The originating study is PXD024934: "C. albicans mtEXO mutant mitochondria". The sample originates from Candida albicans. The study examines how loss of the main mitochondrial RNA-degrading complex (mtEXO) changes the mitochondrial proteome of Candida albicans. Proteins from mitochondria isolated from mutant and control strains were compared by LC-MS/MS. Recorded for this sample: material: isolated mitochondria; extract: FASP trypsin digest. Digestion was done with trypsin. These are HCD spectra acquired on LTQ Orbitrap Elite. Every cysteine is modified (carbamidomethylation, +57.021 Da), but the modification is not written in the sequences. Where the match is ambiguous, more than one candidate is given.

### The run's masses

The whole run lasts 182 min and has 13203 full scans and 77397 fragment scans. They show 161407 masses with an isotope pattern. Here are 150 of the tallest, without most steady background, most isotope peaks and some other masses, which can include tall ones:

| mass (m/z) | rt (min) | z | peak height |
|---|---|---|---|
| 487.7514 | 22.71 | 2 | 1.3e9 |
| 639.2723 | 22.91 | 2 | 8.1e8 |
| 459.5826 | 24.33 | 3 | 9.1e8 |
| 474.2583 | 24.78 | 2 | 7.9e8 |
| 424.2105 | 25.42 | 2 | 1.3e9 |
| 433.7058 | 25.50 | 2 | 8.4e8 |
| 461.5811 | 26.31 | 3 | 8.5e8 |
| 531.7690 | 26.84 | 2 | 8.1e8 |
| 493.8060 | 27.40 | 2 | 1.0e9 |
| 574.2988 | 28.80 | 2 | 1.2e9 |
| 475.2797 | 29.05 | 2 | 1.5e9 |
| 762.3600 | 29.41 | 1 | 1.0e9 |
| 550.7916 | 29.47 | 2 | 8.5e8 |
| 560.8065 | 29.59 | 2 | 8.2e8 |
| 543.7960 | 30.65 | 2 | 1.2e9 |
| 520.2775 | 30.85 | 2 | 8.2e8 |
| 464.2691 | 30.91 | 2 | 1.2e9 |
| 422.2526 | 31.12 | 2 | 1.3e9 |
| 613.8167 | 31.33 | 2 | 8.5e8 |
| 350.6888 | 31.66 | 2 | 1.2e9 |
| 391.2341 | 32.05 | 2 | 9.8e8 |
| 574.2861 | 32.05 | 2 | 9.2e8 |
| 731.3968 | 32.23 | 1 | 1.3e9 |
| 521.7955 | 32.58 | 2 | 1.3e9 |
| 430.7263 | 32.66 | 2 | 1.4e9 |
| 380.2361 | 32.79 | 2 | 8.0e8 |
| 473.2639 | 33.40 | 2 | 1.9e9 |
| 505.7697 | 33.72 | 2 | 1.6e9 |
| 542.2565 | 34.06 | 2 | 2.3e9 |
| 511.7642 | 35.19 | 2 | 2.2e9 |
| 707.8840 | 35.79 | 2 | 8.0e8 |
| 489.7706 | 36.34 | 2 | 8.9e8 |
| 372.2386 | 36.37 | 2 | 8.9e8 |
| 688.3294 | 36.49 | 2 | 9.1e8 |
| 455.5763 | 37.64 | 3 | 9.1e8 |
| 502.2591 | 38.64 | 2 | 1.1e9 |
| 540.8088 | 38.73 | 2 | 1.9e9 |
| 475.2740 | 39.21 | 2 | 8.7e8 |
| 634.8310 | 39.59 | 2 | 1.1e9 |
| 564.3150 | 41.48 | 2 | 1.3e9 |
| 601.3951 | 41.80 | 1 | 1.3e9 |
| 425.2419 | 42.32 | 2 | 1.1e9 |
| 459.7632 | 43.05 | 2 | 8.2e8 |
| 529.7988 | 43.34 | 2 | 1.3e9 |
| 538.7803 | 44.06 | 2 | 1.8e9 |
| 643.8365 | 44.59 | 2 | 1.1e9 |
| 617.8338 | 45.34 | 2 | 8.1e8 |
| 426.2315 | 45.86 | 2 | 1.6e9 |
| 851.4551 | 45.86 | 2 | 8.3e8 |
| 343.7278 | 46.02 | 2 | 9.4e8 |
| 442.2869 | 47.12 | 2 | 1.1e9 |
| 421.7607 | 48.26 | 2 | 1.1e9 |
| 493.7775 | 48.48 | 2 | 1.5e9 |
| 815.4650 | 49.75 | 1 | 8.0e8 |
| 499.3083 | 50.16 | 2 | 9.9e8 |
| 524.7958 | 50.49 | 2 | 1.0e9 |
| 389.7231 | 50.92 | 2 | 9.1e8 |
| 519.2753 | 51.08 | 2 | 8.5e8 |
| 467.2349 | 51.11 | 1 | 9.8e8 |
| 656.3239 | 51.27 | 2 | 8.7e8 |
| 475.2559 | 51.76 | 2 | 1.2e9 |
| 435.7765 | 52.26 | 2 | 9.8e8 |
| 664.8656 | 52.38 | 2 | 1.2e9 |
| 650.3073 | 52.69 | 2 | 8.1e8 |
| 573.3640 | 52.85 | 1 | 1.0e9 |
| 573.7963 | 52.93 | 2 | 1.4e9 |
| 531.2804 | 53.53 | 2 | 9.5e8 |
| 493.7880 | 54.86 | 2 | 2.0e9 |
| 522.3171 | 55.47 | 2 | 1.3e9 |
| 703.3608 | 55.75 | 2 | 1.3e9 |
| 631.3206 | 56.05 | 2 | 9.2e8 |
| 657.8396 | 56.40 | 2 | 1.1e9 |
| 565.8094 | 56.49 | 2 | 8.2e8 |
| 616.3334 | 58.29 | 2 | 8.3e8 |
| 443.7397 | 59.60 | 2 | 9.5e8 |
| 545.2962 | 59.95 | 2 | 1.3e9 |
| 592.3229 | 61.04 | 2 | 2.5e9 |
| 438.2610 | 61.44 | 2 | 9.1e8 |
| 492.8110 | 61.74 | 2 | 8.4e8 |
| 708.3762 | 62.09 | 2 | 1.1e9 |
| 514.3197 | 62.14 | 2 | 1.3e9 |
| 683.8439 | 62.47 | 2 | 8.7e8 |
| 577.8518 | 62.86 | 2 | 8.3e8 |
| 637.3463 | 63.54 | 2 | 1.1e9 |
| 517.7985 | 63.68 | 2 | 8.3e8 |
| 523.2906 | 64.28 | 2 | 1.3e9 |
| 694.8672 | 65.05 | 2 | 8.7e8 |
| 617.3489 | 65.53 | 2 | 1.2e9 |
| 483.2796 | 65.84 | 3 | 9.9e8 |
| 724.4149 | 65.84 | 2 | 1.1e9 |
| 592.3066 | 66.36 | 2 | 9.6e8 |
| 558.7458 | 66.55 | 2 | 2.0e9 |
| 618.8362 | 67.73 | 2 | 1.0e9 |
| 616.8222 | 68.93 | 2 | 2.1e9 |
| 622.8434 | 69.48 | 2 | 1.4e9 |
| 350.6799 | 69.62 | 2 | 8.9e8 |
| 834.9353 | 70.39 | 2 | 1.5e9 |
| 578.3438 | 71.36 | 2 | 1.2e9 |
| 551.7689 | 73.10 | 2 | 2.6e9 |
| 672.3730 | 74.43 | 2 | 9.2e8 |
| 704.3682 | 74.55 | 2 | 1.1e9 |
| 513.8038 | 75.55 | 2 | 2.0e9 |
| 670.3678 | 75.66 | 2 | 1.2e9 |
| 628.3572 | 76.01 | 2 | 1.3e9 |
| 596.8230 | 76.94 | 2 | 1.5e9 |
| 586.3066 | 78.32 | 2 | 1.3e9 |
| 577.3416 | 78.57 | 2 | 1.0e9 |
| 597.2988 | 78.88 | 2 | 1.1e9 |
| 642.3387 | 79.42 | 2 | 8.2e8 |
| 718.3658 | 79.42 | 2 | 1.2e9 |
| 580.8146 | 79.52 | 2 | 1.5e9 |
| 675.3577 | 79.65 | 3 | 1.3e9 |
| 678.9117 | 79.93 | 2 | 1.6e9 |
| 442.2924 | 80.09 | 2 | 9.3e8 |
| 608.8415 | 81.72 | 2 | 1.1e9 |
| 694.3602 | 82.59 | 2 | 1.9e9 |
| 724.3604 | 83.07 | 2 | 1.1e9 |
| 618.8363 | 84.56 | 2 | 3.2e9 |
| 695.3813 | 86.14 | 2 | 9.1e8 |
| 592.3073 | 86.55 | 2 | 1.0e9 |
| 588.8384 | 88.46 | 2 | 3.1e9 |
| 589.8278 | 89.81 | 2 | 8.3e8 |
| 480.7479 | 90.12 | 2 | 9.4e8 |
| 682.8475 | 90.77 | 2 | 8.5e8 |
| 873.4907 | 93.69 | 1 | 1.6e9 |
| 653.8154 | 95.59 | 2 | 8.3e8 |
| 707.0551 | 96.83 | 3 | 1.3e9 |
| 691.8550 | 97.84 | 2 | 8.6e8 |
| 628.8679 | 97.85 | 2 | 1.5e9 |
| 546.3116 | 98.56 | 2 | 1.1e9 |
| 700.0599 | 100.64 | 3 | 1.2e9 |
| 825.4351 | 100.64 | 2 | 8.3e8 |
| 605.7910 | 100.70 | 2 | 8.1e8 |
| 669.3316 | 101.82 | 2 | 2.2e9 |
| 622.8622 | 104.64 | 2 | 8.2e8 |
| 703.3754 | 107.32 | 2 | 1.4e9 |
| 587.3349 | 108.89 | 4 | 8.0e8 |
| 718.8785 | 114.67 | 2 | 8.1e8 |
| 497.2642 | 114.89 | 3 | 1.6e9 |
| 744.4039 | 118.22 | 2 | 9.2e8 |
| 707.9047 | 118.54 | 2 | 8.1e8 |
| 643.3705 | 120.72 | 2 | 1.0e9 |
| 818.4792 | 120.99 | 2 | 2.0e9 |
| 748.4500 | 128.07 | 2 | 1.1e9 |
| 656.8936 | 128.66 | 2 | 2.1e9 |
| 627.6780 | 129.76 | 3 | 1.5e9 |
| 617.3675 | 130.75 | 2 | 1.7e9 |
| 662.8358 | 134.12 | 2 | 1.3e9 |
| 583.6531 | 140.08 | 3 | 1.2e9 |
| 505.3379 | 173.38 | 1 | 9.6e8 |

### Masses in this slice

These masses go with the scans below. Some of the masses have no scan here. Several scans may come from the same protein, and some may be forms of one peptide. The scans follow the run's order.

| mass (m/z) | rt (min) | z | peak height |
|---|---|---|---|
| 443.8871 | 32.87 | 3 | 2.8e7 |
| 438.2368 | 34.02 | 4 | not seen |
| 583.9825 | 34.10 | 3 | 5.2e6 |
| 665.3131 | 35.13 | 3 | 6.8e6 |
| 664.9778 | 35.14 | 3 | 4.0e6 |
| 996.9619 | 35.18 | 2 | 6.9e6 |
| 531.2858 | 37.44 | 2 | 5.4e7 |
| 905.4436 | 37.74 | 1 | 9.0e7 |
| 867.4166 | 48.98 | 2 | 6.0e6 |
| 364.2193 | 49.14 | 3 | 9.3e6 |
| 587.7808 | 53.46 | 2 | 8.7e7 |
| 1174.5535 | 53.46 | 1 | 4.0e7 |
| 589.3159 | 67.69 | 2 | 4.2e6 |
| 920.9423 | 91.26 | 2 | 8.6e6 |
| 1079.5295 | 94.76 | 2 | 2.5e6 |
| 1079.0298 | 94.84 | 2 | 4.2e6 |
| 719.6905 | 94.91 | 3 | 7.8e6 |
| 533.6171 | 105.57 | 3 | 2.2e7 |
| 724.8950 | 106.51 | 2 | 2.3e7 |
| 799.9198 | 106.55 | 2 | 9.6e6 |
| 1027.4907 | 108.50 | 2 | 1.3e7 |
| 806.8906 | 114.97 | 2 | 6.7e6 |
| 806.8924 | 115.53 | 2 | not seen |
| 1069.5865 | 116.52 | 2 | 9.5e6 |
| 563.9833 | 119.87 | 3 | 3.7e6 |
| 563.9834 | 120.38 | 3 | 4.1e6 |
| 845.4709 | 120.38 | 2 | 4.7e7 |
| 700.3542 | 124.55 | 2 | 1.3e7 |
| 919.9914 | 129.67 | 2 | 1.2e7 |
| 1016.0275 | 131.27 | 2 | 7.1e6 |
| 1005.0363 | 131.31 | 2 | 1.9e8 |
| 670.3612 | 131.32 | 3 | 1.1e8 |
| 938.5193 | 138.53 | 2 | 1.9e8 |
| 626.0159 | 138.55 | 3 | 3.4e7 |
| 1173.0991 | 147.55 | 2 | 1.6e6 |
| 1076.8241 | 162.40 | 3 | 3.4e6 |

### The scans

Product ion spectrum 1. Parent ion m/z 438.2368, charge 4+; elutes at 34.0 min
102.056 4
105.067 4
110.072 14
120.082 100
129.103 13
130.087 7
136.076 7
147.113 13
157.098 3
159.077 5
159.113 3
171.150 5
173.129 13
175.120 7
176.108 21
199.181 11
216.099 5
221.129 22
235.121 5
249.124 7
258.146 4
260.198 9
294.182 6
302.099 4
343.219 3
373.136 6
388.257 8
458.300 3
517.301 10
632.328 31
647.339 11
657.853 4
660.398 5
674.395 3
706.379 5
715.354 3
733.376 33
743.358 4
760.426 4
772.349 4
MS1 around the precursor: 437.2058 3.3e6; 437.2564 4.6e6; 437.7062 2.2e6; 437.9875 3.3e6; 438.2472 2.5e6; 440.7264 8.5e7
Assigned peaks:
mz,ion
175.120,y1 +R
657.853,y11^2
706.379,y12^2 +P
173.129,a2
102.056,E immonium
110.072,H immonium
136.076,Y immonium
Matches:
- SIHPHEYRPSTGVLR as its M+1 isotope (prob. 0.60)

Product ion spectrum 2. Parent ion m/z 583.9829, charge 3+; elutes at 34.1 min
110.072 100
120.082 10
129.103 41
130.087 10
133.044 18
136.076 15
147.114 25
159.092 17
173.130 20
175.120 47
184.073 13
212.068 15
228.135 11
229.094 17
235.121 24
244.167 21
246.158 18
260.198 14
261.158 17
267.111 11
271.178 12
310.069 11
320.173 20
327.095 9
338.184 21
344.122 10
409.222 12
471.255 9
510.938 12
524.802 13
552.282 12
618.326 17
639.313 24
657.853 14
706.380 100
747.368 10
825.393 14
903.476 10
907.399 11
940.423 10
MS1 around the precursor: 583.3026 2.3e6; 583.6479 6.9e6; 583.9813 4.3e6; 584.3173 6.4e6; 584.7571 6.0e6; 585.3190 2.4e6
Assigned peaks:
mz,ion
175.120,y1 +R
524.802,y9^2
657.853,y11^2 +HE
706.380,y12^2 +P
471.255,y12^3
338.184,b3 +SIH
271.178,y2-17
320.173,b3-18
173.130,a2
235.121,int HP
267.111,int HE
110.072,H immonium
136.076,Y immonium
Matches:
- SIHPHEYRPSTGVLR as its M+1 isotope (prob. 0.85)

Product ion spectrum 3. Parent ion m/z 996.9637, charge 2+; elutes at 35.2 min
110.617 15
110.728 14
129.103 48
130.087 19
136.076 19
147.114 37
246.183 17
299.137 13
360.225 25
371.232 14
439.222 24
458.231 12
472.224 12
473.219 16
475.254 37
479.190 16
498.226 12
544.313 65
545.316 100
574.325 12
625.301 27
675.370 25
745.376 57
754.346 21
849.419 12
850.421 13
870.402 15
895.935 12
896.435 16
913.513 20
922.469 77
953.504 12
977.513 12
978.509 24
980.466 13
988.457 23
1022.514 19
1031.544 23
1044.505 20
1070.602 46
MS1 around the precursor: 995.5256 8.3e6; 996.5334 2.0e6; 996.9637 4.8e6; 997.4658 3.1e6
Assigned peaks:
mz,ion
147.114,y1 +K
246.183,y2 +V
360.225,y3 +N
475.254,y4 +D
574.325,y5 +V
675.370,y6 +T
1031.544,y9 +NEL
895.935,y16^2
129.103,y1-18
130.087,y1-17
458.231,y4-17
988.457,precursor-17^2
896.435,y16^2 iso1
Matches:
- SDNSSDNNKNELTVDNVK (prob. 0.90)

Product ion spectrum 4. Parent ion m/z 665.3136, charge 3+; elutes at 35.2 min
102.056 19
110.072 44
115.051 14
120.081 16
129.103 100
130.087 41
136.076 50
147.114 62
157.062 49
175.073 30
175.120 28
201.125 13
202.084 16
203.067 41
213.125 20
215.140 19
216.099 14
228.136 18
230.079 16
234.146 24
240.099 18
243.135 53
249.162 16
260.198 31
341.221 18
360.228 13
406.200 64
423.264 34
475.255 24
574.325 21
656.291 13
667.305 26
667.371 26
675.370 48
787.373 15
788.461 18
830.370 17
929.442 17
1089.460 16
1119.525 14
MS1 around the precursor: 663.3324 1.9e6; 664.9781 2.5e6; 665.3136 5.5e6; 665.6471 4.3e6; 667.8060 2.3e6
Assigned peaks:
mz,ion
147.114,y1 +K
360.228,y3 +NV
475.255,y4 +D
574.325,y5 +V
675.370,y6 +T
788.461,y7 +L
203.067,b2 +SD
129.103,y1-18
130.087,y1-17
175.073,a2
102.056,E immonium
Matches:
- SDNSSDNNKNELTVDNVK as its M+1 isotope (prob. 0.90)

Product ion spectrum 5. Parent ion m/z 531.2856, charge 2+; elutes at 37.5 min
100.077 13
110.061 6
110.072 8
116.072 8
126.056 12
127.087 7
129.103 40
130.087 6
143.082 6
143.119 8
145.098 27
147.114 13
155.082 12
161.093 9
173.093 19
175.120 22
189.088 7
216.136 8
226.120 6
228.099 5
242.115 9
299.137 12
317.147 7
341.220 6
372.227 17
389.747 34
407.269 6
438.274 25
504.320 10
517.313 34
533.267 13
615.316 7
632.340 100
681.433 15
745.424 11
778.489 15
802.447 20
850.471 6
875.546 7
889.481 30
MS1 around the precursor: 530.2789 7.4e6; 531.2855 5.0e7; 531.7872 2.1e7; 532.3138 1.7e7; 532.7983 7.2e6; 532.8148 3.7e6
Assigned peaks:
mz,ion
147.114,y1 +K
517.313,y4 +KQN
129.103,y1-18
130.087,y1-17
Matches:
- KEAESKQNK (prob. 0.50)

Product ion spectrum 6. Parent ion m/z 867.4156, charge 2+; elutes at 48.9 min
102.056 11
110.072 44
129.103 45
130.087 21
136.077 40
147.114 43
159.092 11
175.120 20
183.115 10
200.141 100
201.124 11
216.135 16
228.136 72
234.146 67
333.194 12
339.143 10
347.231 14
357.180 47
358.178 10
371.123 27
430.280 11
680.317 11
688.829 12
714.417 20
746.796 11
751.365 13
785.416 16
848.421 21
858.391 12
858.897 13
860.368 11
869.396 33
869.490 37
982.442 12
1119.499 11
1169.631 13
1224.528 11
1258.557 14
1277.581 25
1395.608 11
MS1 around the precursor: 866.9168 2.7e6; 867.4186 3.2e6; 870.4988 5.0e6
Assigned peaks:
mz,ion
147.114,y1 +K
234.146,y2 +S
347.231,y3 +L
1277.581,y11
688.829,y12^2 +V
228.136,b2 +NI
357.180,b3 +E
129.103,y1-18
130.087,y1-17
216.135,y2-18
680.317,y12-17^2
200.141,a2
183.115,int LS-18
201.124,int LS
102.056,E immonium
110.072,H immonium
136.077,Y immonium
Matches:
- NIEVGTHENDNYLSK as its M+1 isotope (prob. 0.99)

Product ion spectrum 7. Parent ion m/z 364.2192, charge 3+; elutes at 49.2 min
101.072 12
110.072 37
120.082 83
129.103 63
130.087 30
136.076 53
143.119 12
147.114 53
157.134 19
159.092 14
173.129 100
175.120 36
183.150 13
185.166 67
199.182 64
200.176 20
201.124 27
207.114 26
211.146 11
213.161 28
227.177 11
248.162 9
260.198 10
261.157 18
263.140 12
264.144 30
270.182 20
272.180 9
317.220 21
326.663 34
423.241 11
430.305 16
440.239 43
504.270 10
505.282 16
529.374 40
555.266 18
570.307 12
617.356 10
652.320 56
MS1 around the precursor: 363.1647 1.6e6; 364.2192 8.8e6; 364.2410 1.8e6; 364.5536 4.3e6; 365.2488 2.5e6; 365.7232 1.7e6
Assigned peaks:
mz,ion
175.120,y1 +R
440.239,y3 +HQ
555.266,y4 +D
652.320,y5 +P
326.663,y5^2
213.161,b2 +LV
185.166,a2
101.072,Q immonium
110.072,H immonium
Matches:
- LVLIPDHQR (prob. 0.99)

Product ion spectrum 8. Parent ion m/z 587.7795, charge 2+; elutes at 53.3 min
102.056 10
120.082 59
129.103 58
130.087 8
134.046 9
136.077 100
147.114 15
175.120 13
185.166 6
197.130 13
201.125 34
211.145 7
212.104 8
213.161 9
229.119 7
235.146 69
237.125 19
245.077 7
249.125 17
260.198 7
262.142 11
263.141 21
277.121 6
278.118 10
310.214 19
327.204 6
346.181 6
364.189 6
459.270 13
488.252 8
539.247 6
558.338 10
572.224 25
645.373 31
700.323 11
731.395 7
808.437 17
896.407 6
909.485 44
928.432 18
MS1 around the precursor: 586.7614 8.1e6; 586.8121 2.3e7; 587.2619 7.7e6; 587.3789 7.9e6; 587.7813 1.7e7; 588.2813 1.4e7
Assigned peaks:
mz,ion
134.046,y1 +D
229.119,b2 +DL
928.432,b8
201.125,a2
102.056,E immonium
Matches:
- DLKPTEEDLD (prob. 0.90)

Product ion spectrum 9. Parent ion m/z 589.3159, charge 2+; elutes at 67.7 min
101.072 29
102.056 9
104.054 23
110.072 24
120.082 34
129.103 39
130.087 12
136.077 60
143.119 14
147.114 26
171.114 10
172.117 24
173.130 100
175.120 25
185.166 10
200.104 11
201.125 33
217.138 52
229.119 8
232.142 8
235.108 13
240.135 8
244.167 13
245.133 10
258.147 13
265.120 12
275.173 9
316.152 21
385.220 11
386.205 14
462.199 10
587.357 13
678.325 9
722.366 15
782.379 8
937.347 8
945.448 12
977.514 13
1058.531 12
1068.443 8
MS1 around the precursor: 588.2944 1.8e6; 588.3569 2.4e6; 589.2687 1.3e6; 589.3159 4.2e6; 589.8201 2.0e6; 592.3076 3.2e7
Assigned peaks:
mz,ion
147.114,y1 +K
275.173,y2 +Q
587.357,y5 +AIQ
977.514,y8 +DFQ
201.125,b2 +SL
316.152,b3 +D
129.103,y1-18
130.087,y1-17
258.147,y2-17
385.220,y3-18
386.205,y3-17
173.130,a2
462.199,int DFQA
101.072,Q immonium
120.082,F immonium
Matches:
- SLDFQAIQQK (prob. 0.99)

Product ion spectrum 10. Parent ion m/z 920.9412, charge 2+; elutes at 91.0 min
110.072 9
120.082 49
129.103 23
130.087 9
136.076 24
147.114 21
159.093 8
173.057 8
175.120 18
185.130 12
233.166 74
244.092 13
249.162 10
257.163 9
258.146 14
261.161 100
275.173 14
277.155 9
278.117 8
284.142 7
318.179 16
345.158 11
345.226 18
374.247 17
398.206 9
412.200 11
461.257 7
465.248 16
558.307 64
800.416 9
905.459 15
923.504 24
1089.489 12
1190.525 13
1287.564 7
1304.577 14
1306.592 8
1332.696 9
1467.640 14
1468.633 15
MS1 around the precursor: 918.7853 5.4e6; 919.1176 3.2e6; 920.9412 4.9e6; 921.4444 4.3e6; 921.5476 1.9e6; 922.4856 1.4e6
Assigned peaks:
mz,ion
147.114,y1 +K
275.173,y2 +Q
461.257,y3 +W
558.307,y4 +P
800.416,y6 +NQ
1089.489,y8 +CE
1190.525,y9 +T
1304.577,y10 +N
1467.640,y11 +Y
261.161,b2 +IF
374.247,b3 +I
129.103,y1-18
130.087,y1-17
257.163,y2-18
258.146,y2-17
233.166,a2
244.092,int EN
249.162,int IY-28
277.155,int IY
278.117,int YN
284.142,int PW
412.200,int QPW
120.082,F immonium
136.076,Y immonium
159.093,W immonium
1468.633,y11 iso1
Matches:
- IFIYNTCENQPWQK (prob. 0.99)

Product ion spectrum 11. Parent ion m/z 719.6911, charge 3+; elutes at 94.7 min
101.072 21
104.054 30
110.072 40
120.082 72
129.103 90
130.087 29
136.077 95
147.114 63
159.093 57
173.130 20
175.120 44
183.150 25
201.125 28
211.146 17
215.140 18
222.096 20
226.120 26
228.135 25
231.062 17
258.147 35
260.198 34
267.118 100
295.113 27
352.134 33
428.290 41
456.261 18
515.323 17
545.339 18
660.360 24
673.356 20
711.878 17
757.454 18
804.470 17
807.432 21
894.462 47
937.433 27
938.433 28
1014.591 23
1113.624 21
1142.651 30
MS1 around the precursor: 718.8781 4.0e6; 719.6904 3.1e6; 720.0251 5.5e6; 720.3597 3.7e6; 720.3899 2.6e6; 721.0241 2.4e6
Assigned peaks:
mz,ion
147.114,y1 +K
260.198,y2 +I
660.360,y6
807.432,y7 +F
894.462,y8 +S
673.356,y13^2
231.062,b2 +DD
129.103,y1-18
130.087,y1-17
258.147,int ASV
120.082,F immonium
Matches:
- DDGPNANKPPASVSFDGLDIK (prob. 0.90)
Likely interfering peptide: MYGASGIELSPLAK [z=2] - b2 295.113, b3 352.134, y4 428.290, y5 515.323, y7 757.454, y10 1014.591, y12 1142.651

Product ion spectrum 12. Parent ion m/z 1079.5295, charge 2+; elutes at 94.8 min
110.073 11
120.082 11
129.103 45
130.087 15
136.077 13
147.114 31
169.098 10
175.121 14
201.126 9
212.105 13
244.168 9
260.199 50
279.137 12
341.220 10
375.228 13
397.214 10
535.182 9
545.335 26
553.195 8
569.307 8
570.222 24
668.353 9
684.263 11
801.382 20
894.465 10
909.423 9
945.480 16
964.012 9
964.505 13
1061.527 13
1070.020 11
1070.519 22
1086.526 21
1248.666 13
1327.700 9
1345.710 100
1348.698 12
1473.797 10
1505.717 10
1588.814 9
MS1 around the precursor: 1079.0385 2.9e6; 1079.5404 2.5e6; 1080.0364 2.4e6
Assigned peaks:
mz,ion
147.114,y1 +K
260.199,y2 +I
375.228,y3 +D
545.335,y5 +GL
894.465,y8 +SFD
1248.666,y12
1345.710,y13 +P
1473.797,y14 +K
964.012,y19^2
570.222,b6
684.263,b7 +N
909.423,b9 +KP
129.103,y1-18
130.087,y1-17
1327.700,y13-18
553.195,b6-17
1070.020,precursor-18^2
1070.519,precursor-17^2
169.098,int PA
212.105,int PN
120.082,F immonium
Matches:
- DDGPNANKPPASVSFDGLDIK as its M+1 isotope (prob. 0.98)

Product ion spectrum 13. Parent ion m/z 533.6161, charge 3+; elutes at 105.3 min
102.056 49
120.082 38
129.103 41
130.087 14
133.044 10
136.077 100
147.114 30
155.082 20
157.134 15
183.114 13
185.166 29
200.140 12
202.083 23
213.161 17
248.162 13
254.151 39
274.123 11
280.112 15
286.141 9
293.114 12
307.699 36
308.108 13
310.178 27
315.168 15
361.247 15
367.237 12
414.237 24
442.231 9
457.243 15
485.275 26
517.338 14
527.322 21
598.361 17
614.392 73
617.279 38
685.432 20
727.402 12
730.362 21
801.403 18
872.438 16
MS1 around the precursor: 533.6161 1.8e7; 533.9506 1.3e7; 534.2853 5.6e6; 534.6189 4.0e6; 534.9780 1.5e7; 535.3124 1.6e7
Assigned peaks:
mz,ion
147.114,y1 +K
310.178,y2 +Y
457.243,y3 +F
617.279,y4 +C
730.362,y5 +I
801.403,y6 +A
872.438,y7 +A
200.140,b2 +AK
414.237,b4 +VD
485.275,b5 +A
598.361,b6 +I
727.402,b7 +E
129.103,y1-18
130.087,y1-17
183.114,b2-17
274.123,int IC
280.112,int CF-28
286.141,int VDA
308.108,int CF
102.056,E immonium
120.082,F immonium
133.044,C(cam) immonium
136.077,Y immonium
Matches:
- AKVDAIEAAICFYK (prob. 0.99)

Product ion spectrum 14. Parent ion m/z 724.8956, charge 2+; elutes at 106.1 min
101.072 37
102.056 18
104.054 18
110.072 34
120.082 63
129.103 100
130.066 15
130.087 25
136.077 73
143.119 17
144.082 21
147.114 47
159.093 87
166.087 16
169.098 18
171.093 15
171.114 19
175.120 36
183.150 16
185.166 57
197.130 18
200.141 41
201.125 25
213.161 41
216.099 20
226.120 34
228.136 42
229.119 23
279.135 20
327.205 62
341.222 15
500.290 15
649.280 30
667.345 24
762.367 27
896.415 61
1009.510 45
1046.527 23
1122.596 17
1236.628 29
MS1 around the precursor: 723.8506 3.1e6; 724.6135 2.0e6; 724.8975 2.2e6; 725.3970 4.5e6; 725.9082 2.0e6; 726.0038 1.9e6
Assigned peaks:
mz,ion
175.120,y1 +R
667.345,y5
896.415,y7 +ND
1009.510,y8 +I
1236.628,y10 +NL
213.161,b2 +VL
327.205,b3 +N
185.166,a2
341.222,int LNL
102.056,E immonium
136.077,Y immonium
Matches:
- VLNLINDSEYLR (prob. 0.99)

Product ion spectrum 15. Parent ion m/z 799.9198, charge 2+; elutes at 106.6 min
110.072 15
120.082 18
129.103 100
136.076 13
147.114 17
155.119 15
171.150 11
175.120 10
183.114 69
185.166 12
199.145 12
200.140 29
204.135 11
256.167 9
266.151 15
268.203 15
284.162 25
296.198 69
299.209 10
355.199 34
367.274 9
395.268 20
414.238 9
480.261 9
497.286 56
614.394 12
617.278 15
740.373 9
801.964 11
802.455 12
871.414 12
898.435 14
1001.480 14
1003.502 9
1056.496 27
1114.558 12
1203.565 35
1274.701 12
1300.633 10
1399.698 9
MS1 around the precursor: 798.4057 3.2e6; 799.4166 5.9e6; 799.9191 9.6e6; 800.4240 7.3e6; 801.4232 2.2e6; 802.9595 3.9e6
Same neutral mass as scan 13, at another charge. The peaks in common include scan 13's b2, b4, y1 and y4.
Assigned peaks:
mz,ion
147.114,y1 +K
617.278,y4 +CFY
1001.480,y8
1114.558,y9 +I
1300.633,y11 +DA
1399.698,y12 +V
200.140,b2 +AK
299.209,b3 +V
414.238,b4 +D
129.103,y1-18
183.114,b2-17
355.199,b7-18^2
256.167,int AAI
120.082,F immonium
136.076,Y immonium
Matches:
- AKVDAIEAAICFYK (prob. 0.99)

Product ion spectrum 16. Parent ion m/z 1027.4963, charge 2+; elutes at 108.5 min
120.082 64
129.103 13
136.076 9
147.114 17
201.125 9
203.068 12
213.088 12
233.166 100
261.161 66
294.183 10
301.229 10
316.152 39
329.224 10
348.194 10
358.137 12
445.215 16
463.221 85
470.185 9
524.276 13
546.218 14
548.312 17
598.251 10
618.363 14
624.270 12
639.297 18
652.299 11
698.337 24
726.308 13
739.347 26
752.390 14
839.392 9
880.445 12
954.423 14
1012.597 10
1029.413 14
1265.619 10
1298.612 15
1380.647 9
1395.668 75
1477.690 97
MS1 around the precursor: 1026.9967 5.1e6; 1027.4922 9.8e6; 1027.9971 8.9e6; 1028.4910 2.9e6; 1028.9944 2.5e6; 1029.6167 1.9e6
Assigned peaks:
mz,ion
147.114,y1 +K
294.183,y2 +F
524.276,y4 +ET
639.297,y5 +D
752.390,y6 +I
880.445,y7 +Q
1265.619,y10 +EQQ
1380.647,y11 +D
1477.690,y12 +P
739.347,y12^2
261.161,b2 +FI
348.194,b3 +S
463.221,b4 +D
129.103,y1-18
445.215,b4-18
233.166,a2
201.125,int IS
203.068,int SD
213.088,int PD
316.152,int ISD
598.251,int PDEQQ
726.308,int PDEQQQ
120.082,F immonium
Matches:
- FISDIPDEQQQIDETFK as its M+1 isotope (prob. 0.99)

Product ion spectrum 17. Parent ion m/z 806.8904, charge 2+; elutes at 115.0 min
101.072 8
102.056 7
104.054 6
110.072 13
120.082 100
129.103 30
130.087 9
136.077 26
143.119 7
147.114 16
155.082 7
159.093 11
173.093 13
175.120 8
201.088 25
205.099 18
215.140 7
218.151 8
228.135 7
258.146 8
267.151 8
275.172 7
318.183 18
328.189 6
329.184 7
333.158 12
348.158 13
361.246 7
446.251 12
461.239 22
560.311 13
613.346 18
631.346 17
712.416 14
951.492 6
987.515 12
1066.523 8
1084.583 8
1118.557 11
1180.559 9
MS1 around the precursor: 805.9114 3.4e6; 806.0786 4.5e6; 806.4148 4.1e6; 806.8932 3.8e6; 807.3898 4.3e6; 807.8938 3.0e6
Assigned peaks:
mz,ion
147.114,y1 +K
275.172,y2 +Q
461.239,y4 +GE
560.311,y5 +V
631.346,y6 +A
987.515,y9 +EQV
1118.557,y10 +M
201.088,b2 +EA
348.158,b3 +F
129.103,y1-18
130.087,y1-17
258.146,y2-17
102.056,a1
173.093,a2
228.135,int QV
101.072,Q immonium
104.054,M immonium
120.082,F immonium
Matches:
- EAFFMEQVAVGEQK (prob. 0.99)

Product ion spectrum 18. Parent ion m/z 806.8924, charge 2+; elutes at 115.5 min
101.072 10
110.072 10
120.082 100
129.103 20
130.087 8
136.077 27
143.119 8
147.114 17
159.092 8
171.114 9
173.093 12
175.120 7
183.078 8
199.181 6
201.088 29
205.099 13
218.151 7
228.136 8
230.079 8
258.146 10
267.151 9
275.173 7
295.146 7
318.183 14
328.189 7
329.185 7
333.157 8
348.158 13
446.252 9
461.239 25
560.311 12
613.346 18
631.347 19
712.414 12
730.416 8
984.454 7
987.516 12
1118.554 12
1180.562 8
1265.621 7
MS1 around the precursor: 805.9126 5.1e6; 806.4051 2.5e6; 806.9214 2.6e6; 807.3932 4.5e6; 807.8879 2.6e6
Same precursor as scan 17. Recurring here: scan 17's b3, y1, y2, y4, y5, y6, y9 and y10.
Assigned peaks:
mz,ion
147.114,y1 +K
275.173,y2 +Q
461.239,y4 +GE
560.311,y5 +V
631.347,y6 +A
730.416,y7 +V
987.516,y9 +EQ
1118.554,y10 +M
1265.621,y11 +F
201.088,b2 +EA
348.158,b3 +F
129.103,y1-18
130.087,y1-17
258.146,y2-17
183.078,b2-18
173.093,a2
143.119,int VA-28
171.114,int VA
228.136,int QV
267.151,int FF-28
295.146,int FF
101.072,Q immonium
120.082,F immonium
Matches:
- EAFFMEQVAVGEQK (prob. 0.99)

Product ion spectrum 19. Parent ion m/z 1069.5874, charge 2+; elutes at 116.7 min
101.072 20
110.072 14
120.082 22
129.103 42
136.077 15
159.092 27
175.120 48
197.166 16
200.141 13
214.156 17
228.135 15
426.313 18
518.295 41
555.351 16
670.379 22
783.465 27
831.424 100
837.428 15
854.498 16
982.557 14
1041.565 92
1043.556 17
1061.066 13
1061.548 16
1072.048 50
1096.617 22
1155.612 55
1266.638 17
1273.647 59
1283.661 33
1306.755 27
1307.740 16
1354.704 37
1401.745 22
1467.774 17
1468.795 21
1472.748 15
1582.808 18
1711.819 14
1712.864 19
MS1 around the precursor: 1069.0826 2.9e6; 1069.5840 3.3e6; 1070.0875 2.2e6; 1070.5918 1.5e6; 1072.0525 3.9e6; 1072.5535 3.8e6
Assigned peaks:
mz,ion
175.120,y1 +R
518.295,y4 +LTE
831.424,y7 +PTD
1041.565,y9 +PI
1155.612,y10 +N
1283.661,y11 +Q
1354.704,y12 +A
1467.774,y13 +L
1582.808,y14 +D
1711.819,y15 +E
200.141,b2 +KA
426.313,b4 +LL
555.351,b5 +E
670.379,b6 +D
783.465,b7 +L
854.498,b8 +A
982.557,b9 +Q
1096.617,b10 +N
1306.755,b12 +PI
1266.638,y11-17
101.072,Q immonium
Matches:
- KALLEDLAQNPIPTDLTER as its M+1 isotope (prob. 0.99)

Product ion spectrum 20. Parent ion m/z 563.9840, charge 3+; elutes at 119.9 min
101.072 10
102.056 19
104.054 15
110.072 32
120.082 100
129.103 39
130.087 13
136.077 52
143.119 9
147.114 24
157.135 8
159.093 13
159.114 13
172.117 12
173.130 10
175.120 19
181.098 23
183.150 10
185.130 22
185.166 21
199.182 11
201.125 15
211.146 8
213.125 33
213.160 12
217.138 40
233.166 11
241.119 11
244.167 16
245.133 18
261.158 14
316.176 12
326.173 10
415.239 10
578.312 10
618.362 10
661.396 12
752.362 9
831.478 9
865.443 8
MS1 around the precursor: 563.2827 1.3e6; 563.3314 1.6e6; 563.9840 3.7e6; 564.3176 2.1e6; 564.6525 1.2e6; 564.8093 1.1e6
Assigned peaks:
mz,ion
147.114,y1 +K
261.158,y2 +N
244.167,y4^2 +IL
661.396,y6 +SS
245.133,b2 +MI
316.176,b3 +A
415.239,b4 +V
578.312,b5 +Y
129.103,y1-18
130.087,y1-17
217.138,a2
104.054,M immonium
136.077,Y immonium
Matches:
- MIAVYPPASVSSILNK (prob. 0.90)

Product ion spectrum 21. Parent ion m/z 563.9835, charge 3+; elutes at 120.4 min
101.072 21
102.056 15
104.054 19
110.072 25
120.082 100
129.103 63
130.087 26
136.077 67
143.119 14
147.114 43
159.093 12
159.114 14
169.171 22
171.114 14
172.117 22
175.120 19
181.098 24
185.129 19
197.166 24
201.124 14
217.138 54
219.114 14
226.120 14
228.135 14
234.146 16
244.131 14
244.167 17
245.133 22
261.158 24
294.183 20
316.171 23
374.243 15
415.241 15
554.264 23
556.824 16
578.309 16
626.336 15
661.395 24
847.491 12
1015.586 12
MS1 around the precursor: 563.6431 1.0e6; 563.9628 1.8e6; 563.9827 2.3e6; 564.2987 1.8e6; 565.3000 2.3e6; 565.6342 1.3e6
Same precursor as scan 20. Recurring here: that scan's b2, b3, b4, b5, y1, y2, y4^2 and y6.
Assigned peaks:
mz,ion
147.114,y1 +K
261.158,y2 +N
374.243,y3 +L
244.167,y4^2 +I
661.395,y6 +SS
847.491,y8 +SV
1015.586,y10 +PA
556.824,y11^2 +P
245.133,b2 +MI
316.171,b3 +A
415.241,b4 +V
578.309,b5 +Y
129.103,y1-18
130.087,y1-17
244.131,y2-17
217.138,a2
143.119,int AV-28
171.114,int AV
185.129,int IA
201.124,int SI
228.135,int LN
104.054,M immonium
136.077,Y immonium
Matches:
- MIAVYPPASVSSILNK (prob. 0.99)

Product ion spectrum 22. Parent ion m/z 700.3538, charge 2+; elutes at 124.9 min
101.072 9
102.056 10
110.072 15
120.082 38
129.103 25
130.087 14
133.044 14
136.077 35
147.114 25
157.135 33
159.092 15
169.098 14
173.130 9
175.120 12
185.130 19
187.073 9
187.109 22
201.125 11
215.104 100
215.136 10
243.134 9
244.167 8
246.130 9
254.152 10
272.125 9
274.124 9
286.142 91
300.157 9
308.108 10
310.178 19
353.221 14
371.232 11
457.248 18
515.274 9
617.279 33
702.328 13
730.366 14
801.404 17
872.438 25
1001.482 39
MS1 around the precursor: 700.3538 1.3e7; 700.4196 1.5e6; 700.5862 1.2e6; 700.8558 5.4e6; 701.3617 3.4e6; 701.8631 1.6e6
Against scan 15, this peptide measures about 199.13 Da lighter. Recurring here: that scan's y1, y4 and y8. Shifted by that mass: that scan's b4 to 215.104 (b2 here).
Assigned peaks:
mz,ion
147.114,y1 +K
310.178,y2 +Y
457.248,y3 +F
617.279,y4 +C
730.366,y5 +I
801.404,y6 +A
872.438,y7 +A
1001.482,y8 +E
215.104,b2 +VD
286.142,b3 +A
129.103,y1-18
130.087,y1-17
187.109,a2
157.135,int AI-28
185.130,int AI
187.073,int DA
243.134,int IE
246.130,int IC-28
272.125,int EAA
274.124,int IC
300.157,int DAI
308.108,int CF
102.056,E immonium
120.082,F immonium
133.044,C(cam) immonium
136.077,Y immonium
Matches:
- VDAIEAAICFYK (prob. 0.99)

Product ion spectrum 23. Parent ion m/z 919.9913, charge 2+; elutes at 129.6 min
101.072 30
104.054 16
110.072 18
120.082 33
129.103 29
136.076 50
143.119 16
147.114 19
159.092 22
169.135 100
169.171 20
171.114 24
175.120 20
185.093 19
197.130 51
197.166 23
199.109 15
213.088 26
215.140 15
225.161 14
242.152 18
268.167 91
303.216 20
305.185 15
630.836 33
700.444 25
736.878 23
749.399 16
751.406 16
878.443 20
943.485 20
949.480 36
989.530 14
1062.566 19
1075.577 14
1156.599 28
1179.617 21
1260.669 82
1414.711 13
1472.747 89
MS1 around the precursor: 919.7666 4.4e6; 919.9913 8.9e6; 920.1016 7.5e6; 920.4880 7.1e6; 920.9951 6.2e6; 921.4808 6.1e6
Assigned peaks:
mz,ion
175.120,y1 +R
749.399,y6
878.443,y7 +E
949.480,y8 +A
1062.566,y9 +L
1260.669,y11 +PT
630.836,y11^2
1472.747,y13 +PD
736.878,y13^2
171.114,b2 +GL
268.167,b3 +P
143.119,a2
169.135,int PV-28
185.093,int PD-28
197.130,int PV
199.109,int PT
213.088,int PD
215.140,int TL
159.092,W immonium
Matches:
- GLPVPDPTLAESSWTLR (prob. 0.99)

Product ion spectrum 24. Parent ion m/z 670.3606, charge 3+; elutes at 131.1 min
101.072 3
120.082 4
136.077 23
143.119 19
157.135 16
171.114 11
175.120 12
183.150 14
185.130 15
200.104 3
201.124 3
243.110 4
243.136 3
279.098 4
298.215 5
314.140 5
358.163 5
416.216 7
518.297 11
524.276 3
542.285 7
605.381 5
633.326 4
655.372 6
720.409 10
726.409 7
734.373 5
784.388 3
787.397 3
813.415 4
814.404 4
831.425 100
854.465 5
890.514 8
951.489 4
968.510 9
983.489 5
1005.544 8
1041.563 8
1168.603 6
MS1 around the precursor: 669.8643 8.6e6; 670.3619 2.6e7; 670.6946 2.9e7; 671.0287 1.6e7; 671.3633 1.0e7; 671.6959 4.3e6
Assigned peaks:
mz,ion
175.120,y1 +R
518.297,y4 +LTE
633.326,y5 +D
734.373,y6 +T
831.425,y7 +P
416.216,y7^2
1041.563,y9 +PI
185.130,b2 +AL
298.215,b3 +L
542.285,b5 +ED
655.372,b6 +L
726.409,b7 +A
854.465,b8 +Q
968.510,b9 +N
813.415,y7-18
814.404,y7-17
524.276,b5-18
951.489,b9-17
157.135,a2
200.104,int AQ
243.110,int QN
243.136,int LE
358.163,int LED
101.072,Q immonium
Matches:
- ALLEDLAQNPIPTDLTER (prob. 0.99)

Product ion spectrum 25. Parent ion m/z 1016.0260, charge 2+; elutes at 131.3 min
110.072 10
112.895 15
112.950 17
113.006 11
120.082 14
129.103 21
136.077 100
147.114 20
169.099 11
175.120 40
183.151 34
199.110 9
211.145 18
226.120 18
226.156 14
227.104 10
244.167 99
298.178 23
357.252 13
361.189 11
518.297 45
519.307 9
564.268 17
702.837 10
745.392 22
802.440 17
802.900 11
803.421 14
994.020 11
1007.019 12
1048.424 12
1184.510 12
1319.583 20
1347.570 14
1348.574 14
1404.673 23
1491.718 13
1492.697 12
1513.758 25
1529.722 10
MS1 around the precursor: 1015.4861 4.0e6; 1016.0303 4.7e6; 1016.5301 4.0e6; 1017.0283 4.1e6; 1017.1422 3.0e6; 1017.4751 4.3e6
Assigned peaks: no assignments
Matches: no reliable match

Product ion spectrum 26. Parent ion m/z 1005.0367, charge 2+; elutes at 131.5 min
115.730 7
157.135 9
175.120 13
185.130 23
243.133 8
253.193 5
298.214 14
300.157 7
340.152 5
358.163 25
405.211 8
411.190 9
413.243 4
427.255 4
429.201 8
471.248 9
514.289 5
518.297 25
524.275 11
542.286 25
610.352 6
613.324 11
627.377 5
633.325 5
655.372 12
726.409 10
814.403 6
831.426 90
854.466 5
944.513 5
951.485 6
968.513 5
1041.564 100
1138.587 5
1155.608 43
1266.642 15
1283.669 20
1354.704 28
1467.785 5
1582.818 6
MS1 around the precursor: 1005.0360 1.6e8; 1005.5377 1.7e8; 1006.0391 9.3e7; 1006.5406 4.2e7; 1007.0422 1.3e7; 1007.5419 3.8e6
Same neutral mass as scan 24, in a different charge state and at about the same time. The peaks in common include scan 24's b7, b8, b9, y1, y4, y5, y7 and y9.
Assigned peaks:
mz,ion
175.120,y1 +R
405.211,y3 +TE
518.297,y4 +L
633.325,y5 +D
831.426,y7 +PT
944.513,y8 +I
1041.564,y9 +P
1155.608,y10 +N
1283.669,y11 +Q
1354.704,y12 +A
1467.785,y13 +L
1582.818,y14 +D
185.130,b2 +AL
298.214,b3 +L
427.255,b4 +E
542.286,b5 +D
655.372,b6 +L
726.409,b7 +A
854.466,b8 +Q
968.513,b9 +N
814.403,y7-17
1138.587,y10-17
1266.642,y11-17
524.275,b5-18
951.485,b9-17
157.135,a2
514.289,a5
627.377,a6
243.133,int LE
300.157,int DLA
340.152,int LED-18
358.163,int LED
429.201,int EDLA
471.248,int LLED
Matches:
- ALLEDLAQNPIPTDLTER (prob. 0.99)

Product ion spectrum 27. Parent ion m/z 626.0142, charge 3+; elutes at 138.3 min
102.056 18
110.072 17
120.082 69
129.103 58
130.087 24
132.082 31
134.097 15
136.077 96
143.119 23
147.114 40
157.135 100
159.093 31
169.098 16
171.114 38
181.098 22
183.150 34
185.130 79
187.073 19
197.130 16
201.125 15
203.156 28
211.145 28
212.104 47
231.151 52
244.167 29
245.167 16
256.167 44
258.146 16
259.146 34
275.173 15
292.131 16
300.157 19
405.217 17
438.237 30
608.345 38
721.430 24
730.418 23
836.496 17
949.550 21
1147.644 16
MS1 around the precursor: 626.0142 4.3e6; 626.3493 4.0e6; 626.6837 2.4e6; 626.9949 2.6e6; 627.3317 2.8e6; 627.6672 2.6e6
Assigned peaks:
mz,ion
147.114,y1 +K
275.173,y2 +Q
438.237,y3 +Y
608.345,y5 +GI
721.430,y6 +L
949.550,y8 +DI
1147.644,y10 +PT
185.130,b2 +AL
256.167,b3 +A
129.103,y1-18
130.087,y1-17
258.146,y2-17
157.135,a2
143.119,int AV-28
171.114,int AV
212.104,int PN
292.131,int YQ
405.217,int IYQ
136.077,Y immonium
Matches:
- ALAVYPNPTDILGIYQK (prob. 0.99)

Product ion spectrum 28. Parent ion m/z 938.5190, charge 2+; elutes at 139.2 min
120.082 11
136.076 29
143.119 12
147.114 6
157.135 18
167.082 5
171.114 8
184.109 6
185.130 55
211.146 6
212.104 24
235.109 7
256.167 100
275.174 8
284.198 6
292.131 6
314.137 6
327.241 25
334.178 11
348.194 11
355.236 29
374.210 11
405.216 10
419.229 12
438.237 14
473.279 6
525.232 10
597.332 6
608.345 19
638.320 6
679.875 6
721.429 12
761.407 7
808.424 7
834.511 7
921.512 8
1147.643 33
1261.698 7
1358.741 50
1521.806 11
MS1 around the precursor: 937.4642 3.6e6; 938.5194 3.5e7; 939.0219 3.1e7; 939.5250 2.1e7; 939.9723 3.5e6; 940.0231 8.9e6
The same neutral mass as scan 27, in a different charge state. Recurring here: that scan's b2, b3, y1, y2, y3, y5, y6 and y10.
Assigned peaks:
mz,ion
147.114,y1 +K
275.174,y2 +Q
438.237,y3 +Y
608.345,y5 +GI
721.429,y6 +L
834.511,y7 +I
1147.643,y10 +PTD
1261.698,y11 +N
1358.741,y12 +P
679.875,y12^2
1521.806,y13 +Y
761.407,y13^2
185.130,b2 +AL
256.167,b3 +A
355.236,b4 +V
157.135,a2
327.241,a4
143.119,int AV-28
171.114,int AV
184.109,int PN-28
212.104,int PN
284.198,int LAV
292.131,int YQ
314.137,int PTD
334.178,int AVY
405.216,int IYQ
525.232,int PNPTD
597.332,int PTDILG
638.320,int PNPTDI
136.076,Y immonium
Matches:
- ALAVYPNPTDILGIYQK (prob. 0.99)

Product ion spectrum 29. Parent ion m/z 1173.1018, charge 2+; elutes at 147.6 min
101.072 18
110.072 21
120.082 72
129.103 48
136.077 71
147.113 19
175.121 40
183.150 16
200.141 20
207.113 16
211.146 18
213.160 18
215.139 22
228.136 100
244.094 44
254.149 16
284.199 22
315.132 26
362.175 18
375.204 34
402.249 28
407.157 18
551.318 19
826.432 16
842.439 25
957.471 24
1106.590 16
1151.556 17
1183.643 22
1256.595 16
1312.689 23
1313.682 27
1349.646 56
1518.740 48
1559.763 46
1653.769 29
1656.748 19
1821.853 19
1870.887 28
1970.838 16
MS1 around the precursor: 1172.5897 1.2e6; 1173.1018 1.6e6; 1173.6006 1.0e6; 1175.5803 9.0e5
Assigned peaks:
mz,ion
147.113,y1 +K
551.318,y4 +YQL
842.439,y6 +QY
957.471,y7 +D
1183.643,y9 +LL
1312.689,y10 +E
228.136,b2 +LN
375.204,b3 +F
129.103,y1-18
200.141,a2
244.094,int EN
362.175,int FVD
407.157,int DQY
101.072,Q immonium
120.082,F immonium
136.077,Y immonium
1313.682,y10 iso1
Matches:
- LNFVDSENIELLDQYYQLK as its M+1 isotope (prob. 0.99)

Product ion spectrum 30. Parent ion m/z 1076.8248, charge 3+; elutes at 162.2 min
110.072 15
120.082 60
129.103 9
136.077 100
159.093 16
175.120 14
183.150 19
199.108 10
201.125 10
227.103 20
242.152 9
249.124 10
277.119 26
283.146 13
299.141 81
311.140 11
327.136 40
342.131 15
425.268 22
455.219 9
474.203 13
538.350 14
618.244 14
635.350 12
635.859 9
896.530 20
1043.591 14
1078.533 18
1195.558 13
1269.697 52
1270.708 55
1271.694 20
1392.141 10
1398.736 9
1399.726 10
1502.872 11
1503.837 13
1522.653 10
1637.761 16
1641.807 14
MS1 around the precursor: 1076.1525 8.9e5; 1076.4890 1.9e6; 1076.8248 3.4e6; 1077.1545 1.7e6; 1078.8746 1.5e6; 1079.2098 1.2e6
Assigned peaks:
mz,ion
175.120,y1 +R
425.268,y3 +HL
538.350,y4 +I
896.530,y8
1043.591,y9 +F
1269.697,y11 +PE
635.350,y11^2
1398.736,y12 +E
1641.807,y14 +NE
1195.558,y20^2
327.136,b2 +YY
474.203,b3 +F
299.141,a2
199.108,int PE-28
227.103,int PE
249.124,int FE-28
277.119,int FE
283.146,int YF-28
311.140,int YF
342.131,int PED
618.244,int PEDFE
110.072,H immonium
120.082,F immonium
136.077,Y immonium
1270.708,y11 iso1
Matches:
- YYFEFSPEDFEMNEEPEFGSTIIHLR as its M+2 isotope (prob. 0.90)

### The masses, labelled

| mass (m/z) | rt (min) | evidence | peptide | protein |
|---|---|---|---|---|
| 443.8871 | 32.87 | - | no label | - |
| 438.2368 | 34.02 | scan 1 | SIHPHEYRPSTGVLR as its M+1 isotope (uncertain) | SNF12, if the peptide is right |
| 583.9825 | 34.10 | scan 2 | SIHPHEYRPSTGVLR as its M+1 isotope | SNF12 |
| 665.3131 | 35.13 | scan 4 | SDNSSDNNKNELTVDNVK as its M+1 isotope | Uncharacterized protein (A0A1D8PM63) |
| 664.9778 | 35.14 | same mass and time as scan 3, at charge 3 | SDNSSDNNKNELTVDNVK | Uncharacterized protein (A0A1D8PM63) |
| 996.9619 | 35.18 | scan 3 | SDNSSDNNKNELTVDNVK | Uncharacterized protein (A0A1D8PM63) |
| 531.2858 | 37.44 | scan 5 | KEAESKQNK (uncertain) | TOM20, if the peptide is right |
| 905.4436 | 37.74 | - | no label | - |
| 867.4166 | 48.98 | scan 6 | NIEVGTHENDNYLSK as its M+1 isotope | Uncharacterized protein (A0A1D8PM63) |
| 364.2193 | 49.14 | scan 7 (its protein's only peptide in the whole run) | LVLIPDHQR | DUF155 domain-containing protein (A0A1D8PQM8) (rests on one peptide) |
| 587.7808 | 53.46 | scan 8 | DLKPTEEDLD | TOM20 |
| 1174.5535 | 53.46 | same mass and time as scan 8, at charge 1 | DLKPTEEDLD | TOM20 |
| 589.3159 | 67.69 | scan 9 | SLDFQAIQQK | SNF12 |
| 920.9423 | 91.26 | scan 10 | IFIYNTCENQPWQK | SNF12 |
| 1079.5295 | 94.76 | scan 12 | DDGPNANKPPASVSFDGLDIK as its M+1 isotope | SNF12 |
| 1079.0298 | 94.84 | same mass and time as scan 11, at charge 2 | DDGPNANKPPASVSFDGLDIK | SNF12 |
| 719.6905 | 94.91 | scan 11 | DDGPNANKPPASVSFDGLDIK | SNF12 |
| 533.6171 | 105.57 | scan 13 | AKVDAIEAAICFYK | TOM20 |
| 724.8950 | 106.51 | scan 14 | VLNLINDSEYLR | Uncharacterized protein (A0A1D8PM63) |
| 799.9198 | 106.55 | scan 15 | AKVDAIEAAICFYK | TOM20 |
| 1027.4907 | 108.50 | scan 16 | FISDIPDEQQQIDETFK as its M+1 isotope | SNF12 |
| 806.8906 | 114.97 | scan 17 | EAFFMEQVAVGEQK | TOM20 |
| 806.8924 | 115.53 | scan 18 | EAFFMEQVAVGEQK | TOM20 |
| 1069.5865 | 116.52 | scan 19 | KALLEDLAQNPIPTDLTER as its M+1 isotope | TOM20 |
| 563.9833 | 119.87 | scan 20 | MIAVYPPASVSSILNK | TOM20 |
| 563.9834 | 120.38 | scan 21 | MIAVYPPASVSSILNK | TOM20 |
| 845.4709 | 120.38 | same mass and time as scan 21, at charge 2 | MIAVYPPASVSSILNK | TOM20 |
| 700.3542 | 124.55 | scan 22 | VDAIEAAICFYK | TOM20 |
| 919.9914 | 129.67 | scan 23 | GLPVPDPTLAESSWTLR | SNF12 |
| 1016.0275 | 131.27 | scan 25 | no label | - |
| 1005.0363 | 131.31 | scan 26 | ALLEDLAQNPIPTDLTER | TOM20 |
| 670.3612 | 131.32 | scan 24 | ALLEDLAQNPIPTDLTER | TOM20 |
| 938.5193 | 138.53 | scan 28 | ALAVYPNPTDILGIYQK | TOM20 |
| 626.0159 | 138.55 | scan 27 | ALAVYPNPTDILGIYQK | TOM20 |
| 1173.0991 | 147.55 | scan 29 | LNFVDSENIELLDQYYQLK as its M+1 isotope | Uncharacterized protein (A0A1D8PM63) |
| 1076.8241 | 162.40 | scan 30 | YYFEFSPEDFEMNEEPEFGSTIIHLR as its M+2 isotope | Uncharacterized protein (A0A1D8PM63) |

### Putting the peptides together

- Scans 2, 9, 10, 11, 12, 16 and 23: 6 peptides of Uncharacterized protein (SNF12, A0A1D8PHT4). These scans cover residues 70-108, 115-131, 136-152 and 185-205 of its 469 residues. Scan 1 may belong here too.
- Scans 3, 4, 6, 14, 29 and 30: 5 peptides of Uncharacterized protein (CAALFM_C404760CA, A0A1D8PM63). These scans cover residues 88-106, 154-179, 182-193, 203-220 and 226-240 of its 255 residues.
- Scans 8, 13, 15, 17, 18, 19, 20, 21, 22, 24, 26, 27 and 28: 8 peptides of Mitochondrial import receptor subunit TOM20 (TOM20, Q5AIA0). These scans cover residues 64-127, 140-155 and 162-171 of its 171 residues. Scan 5 may belong here too.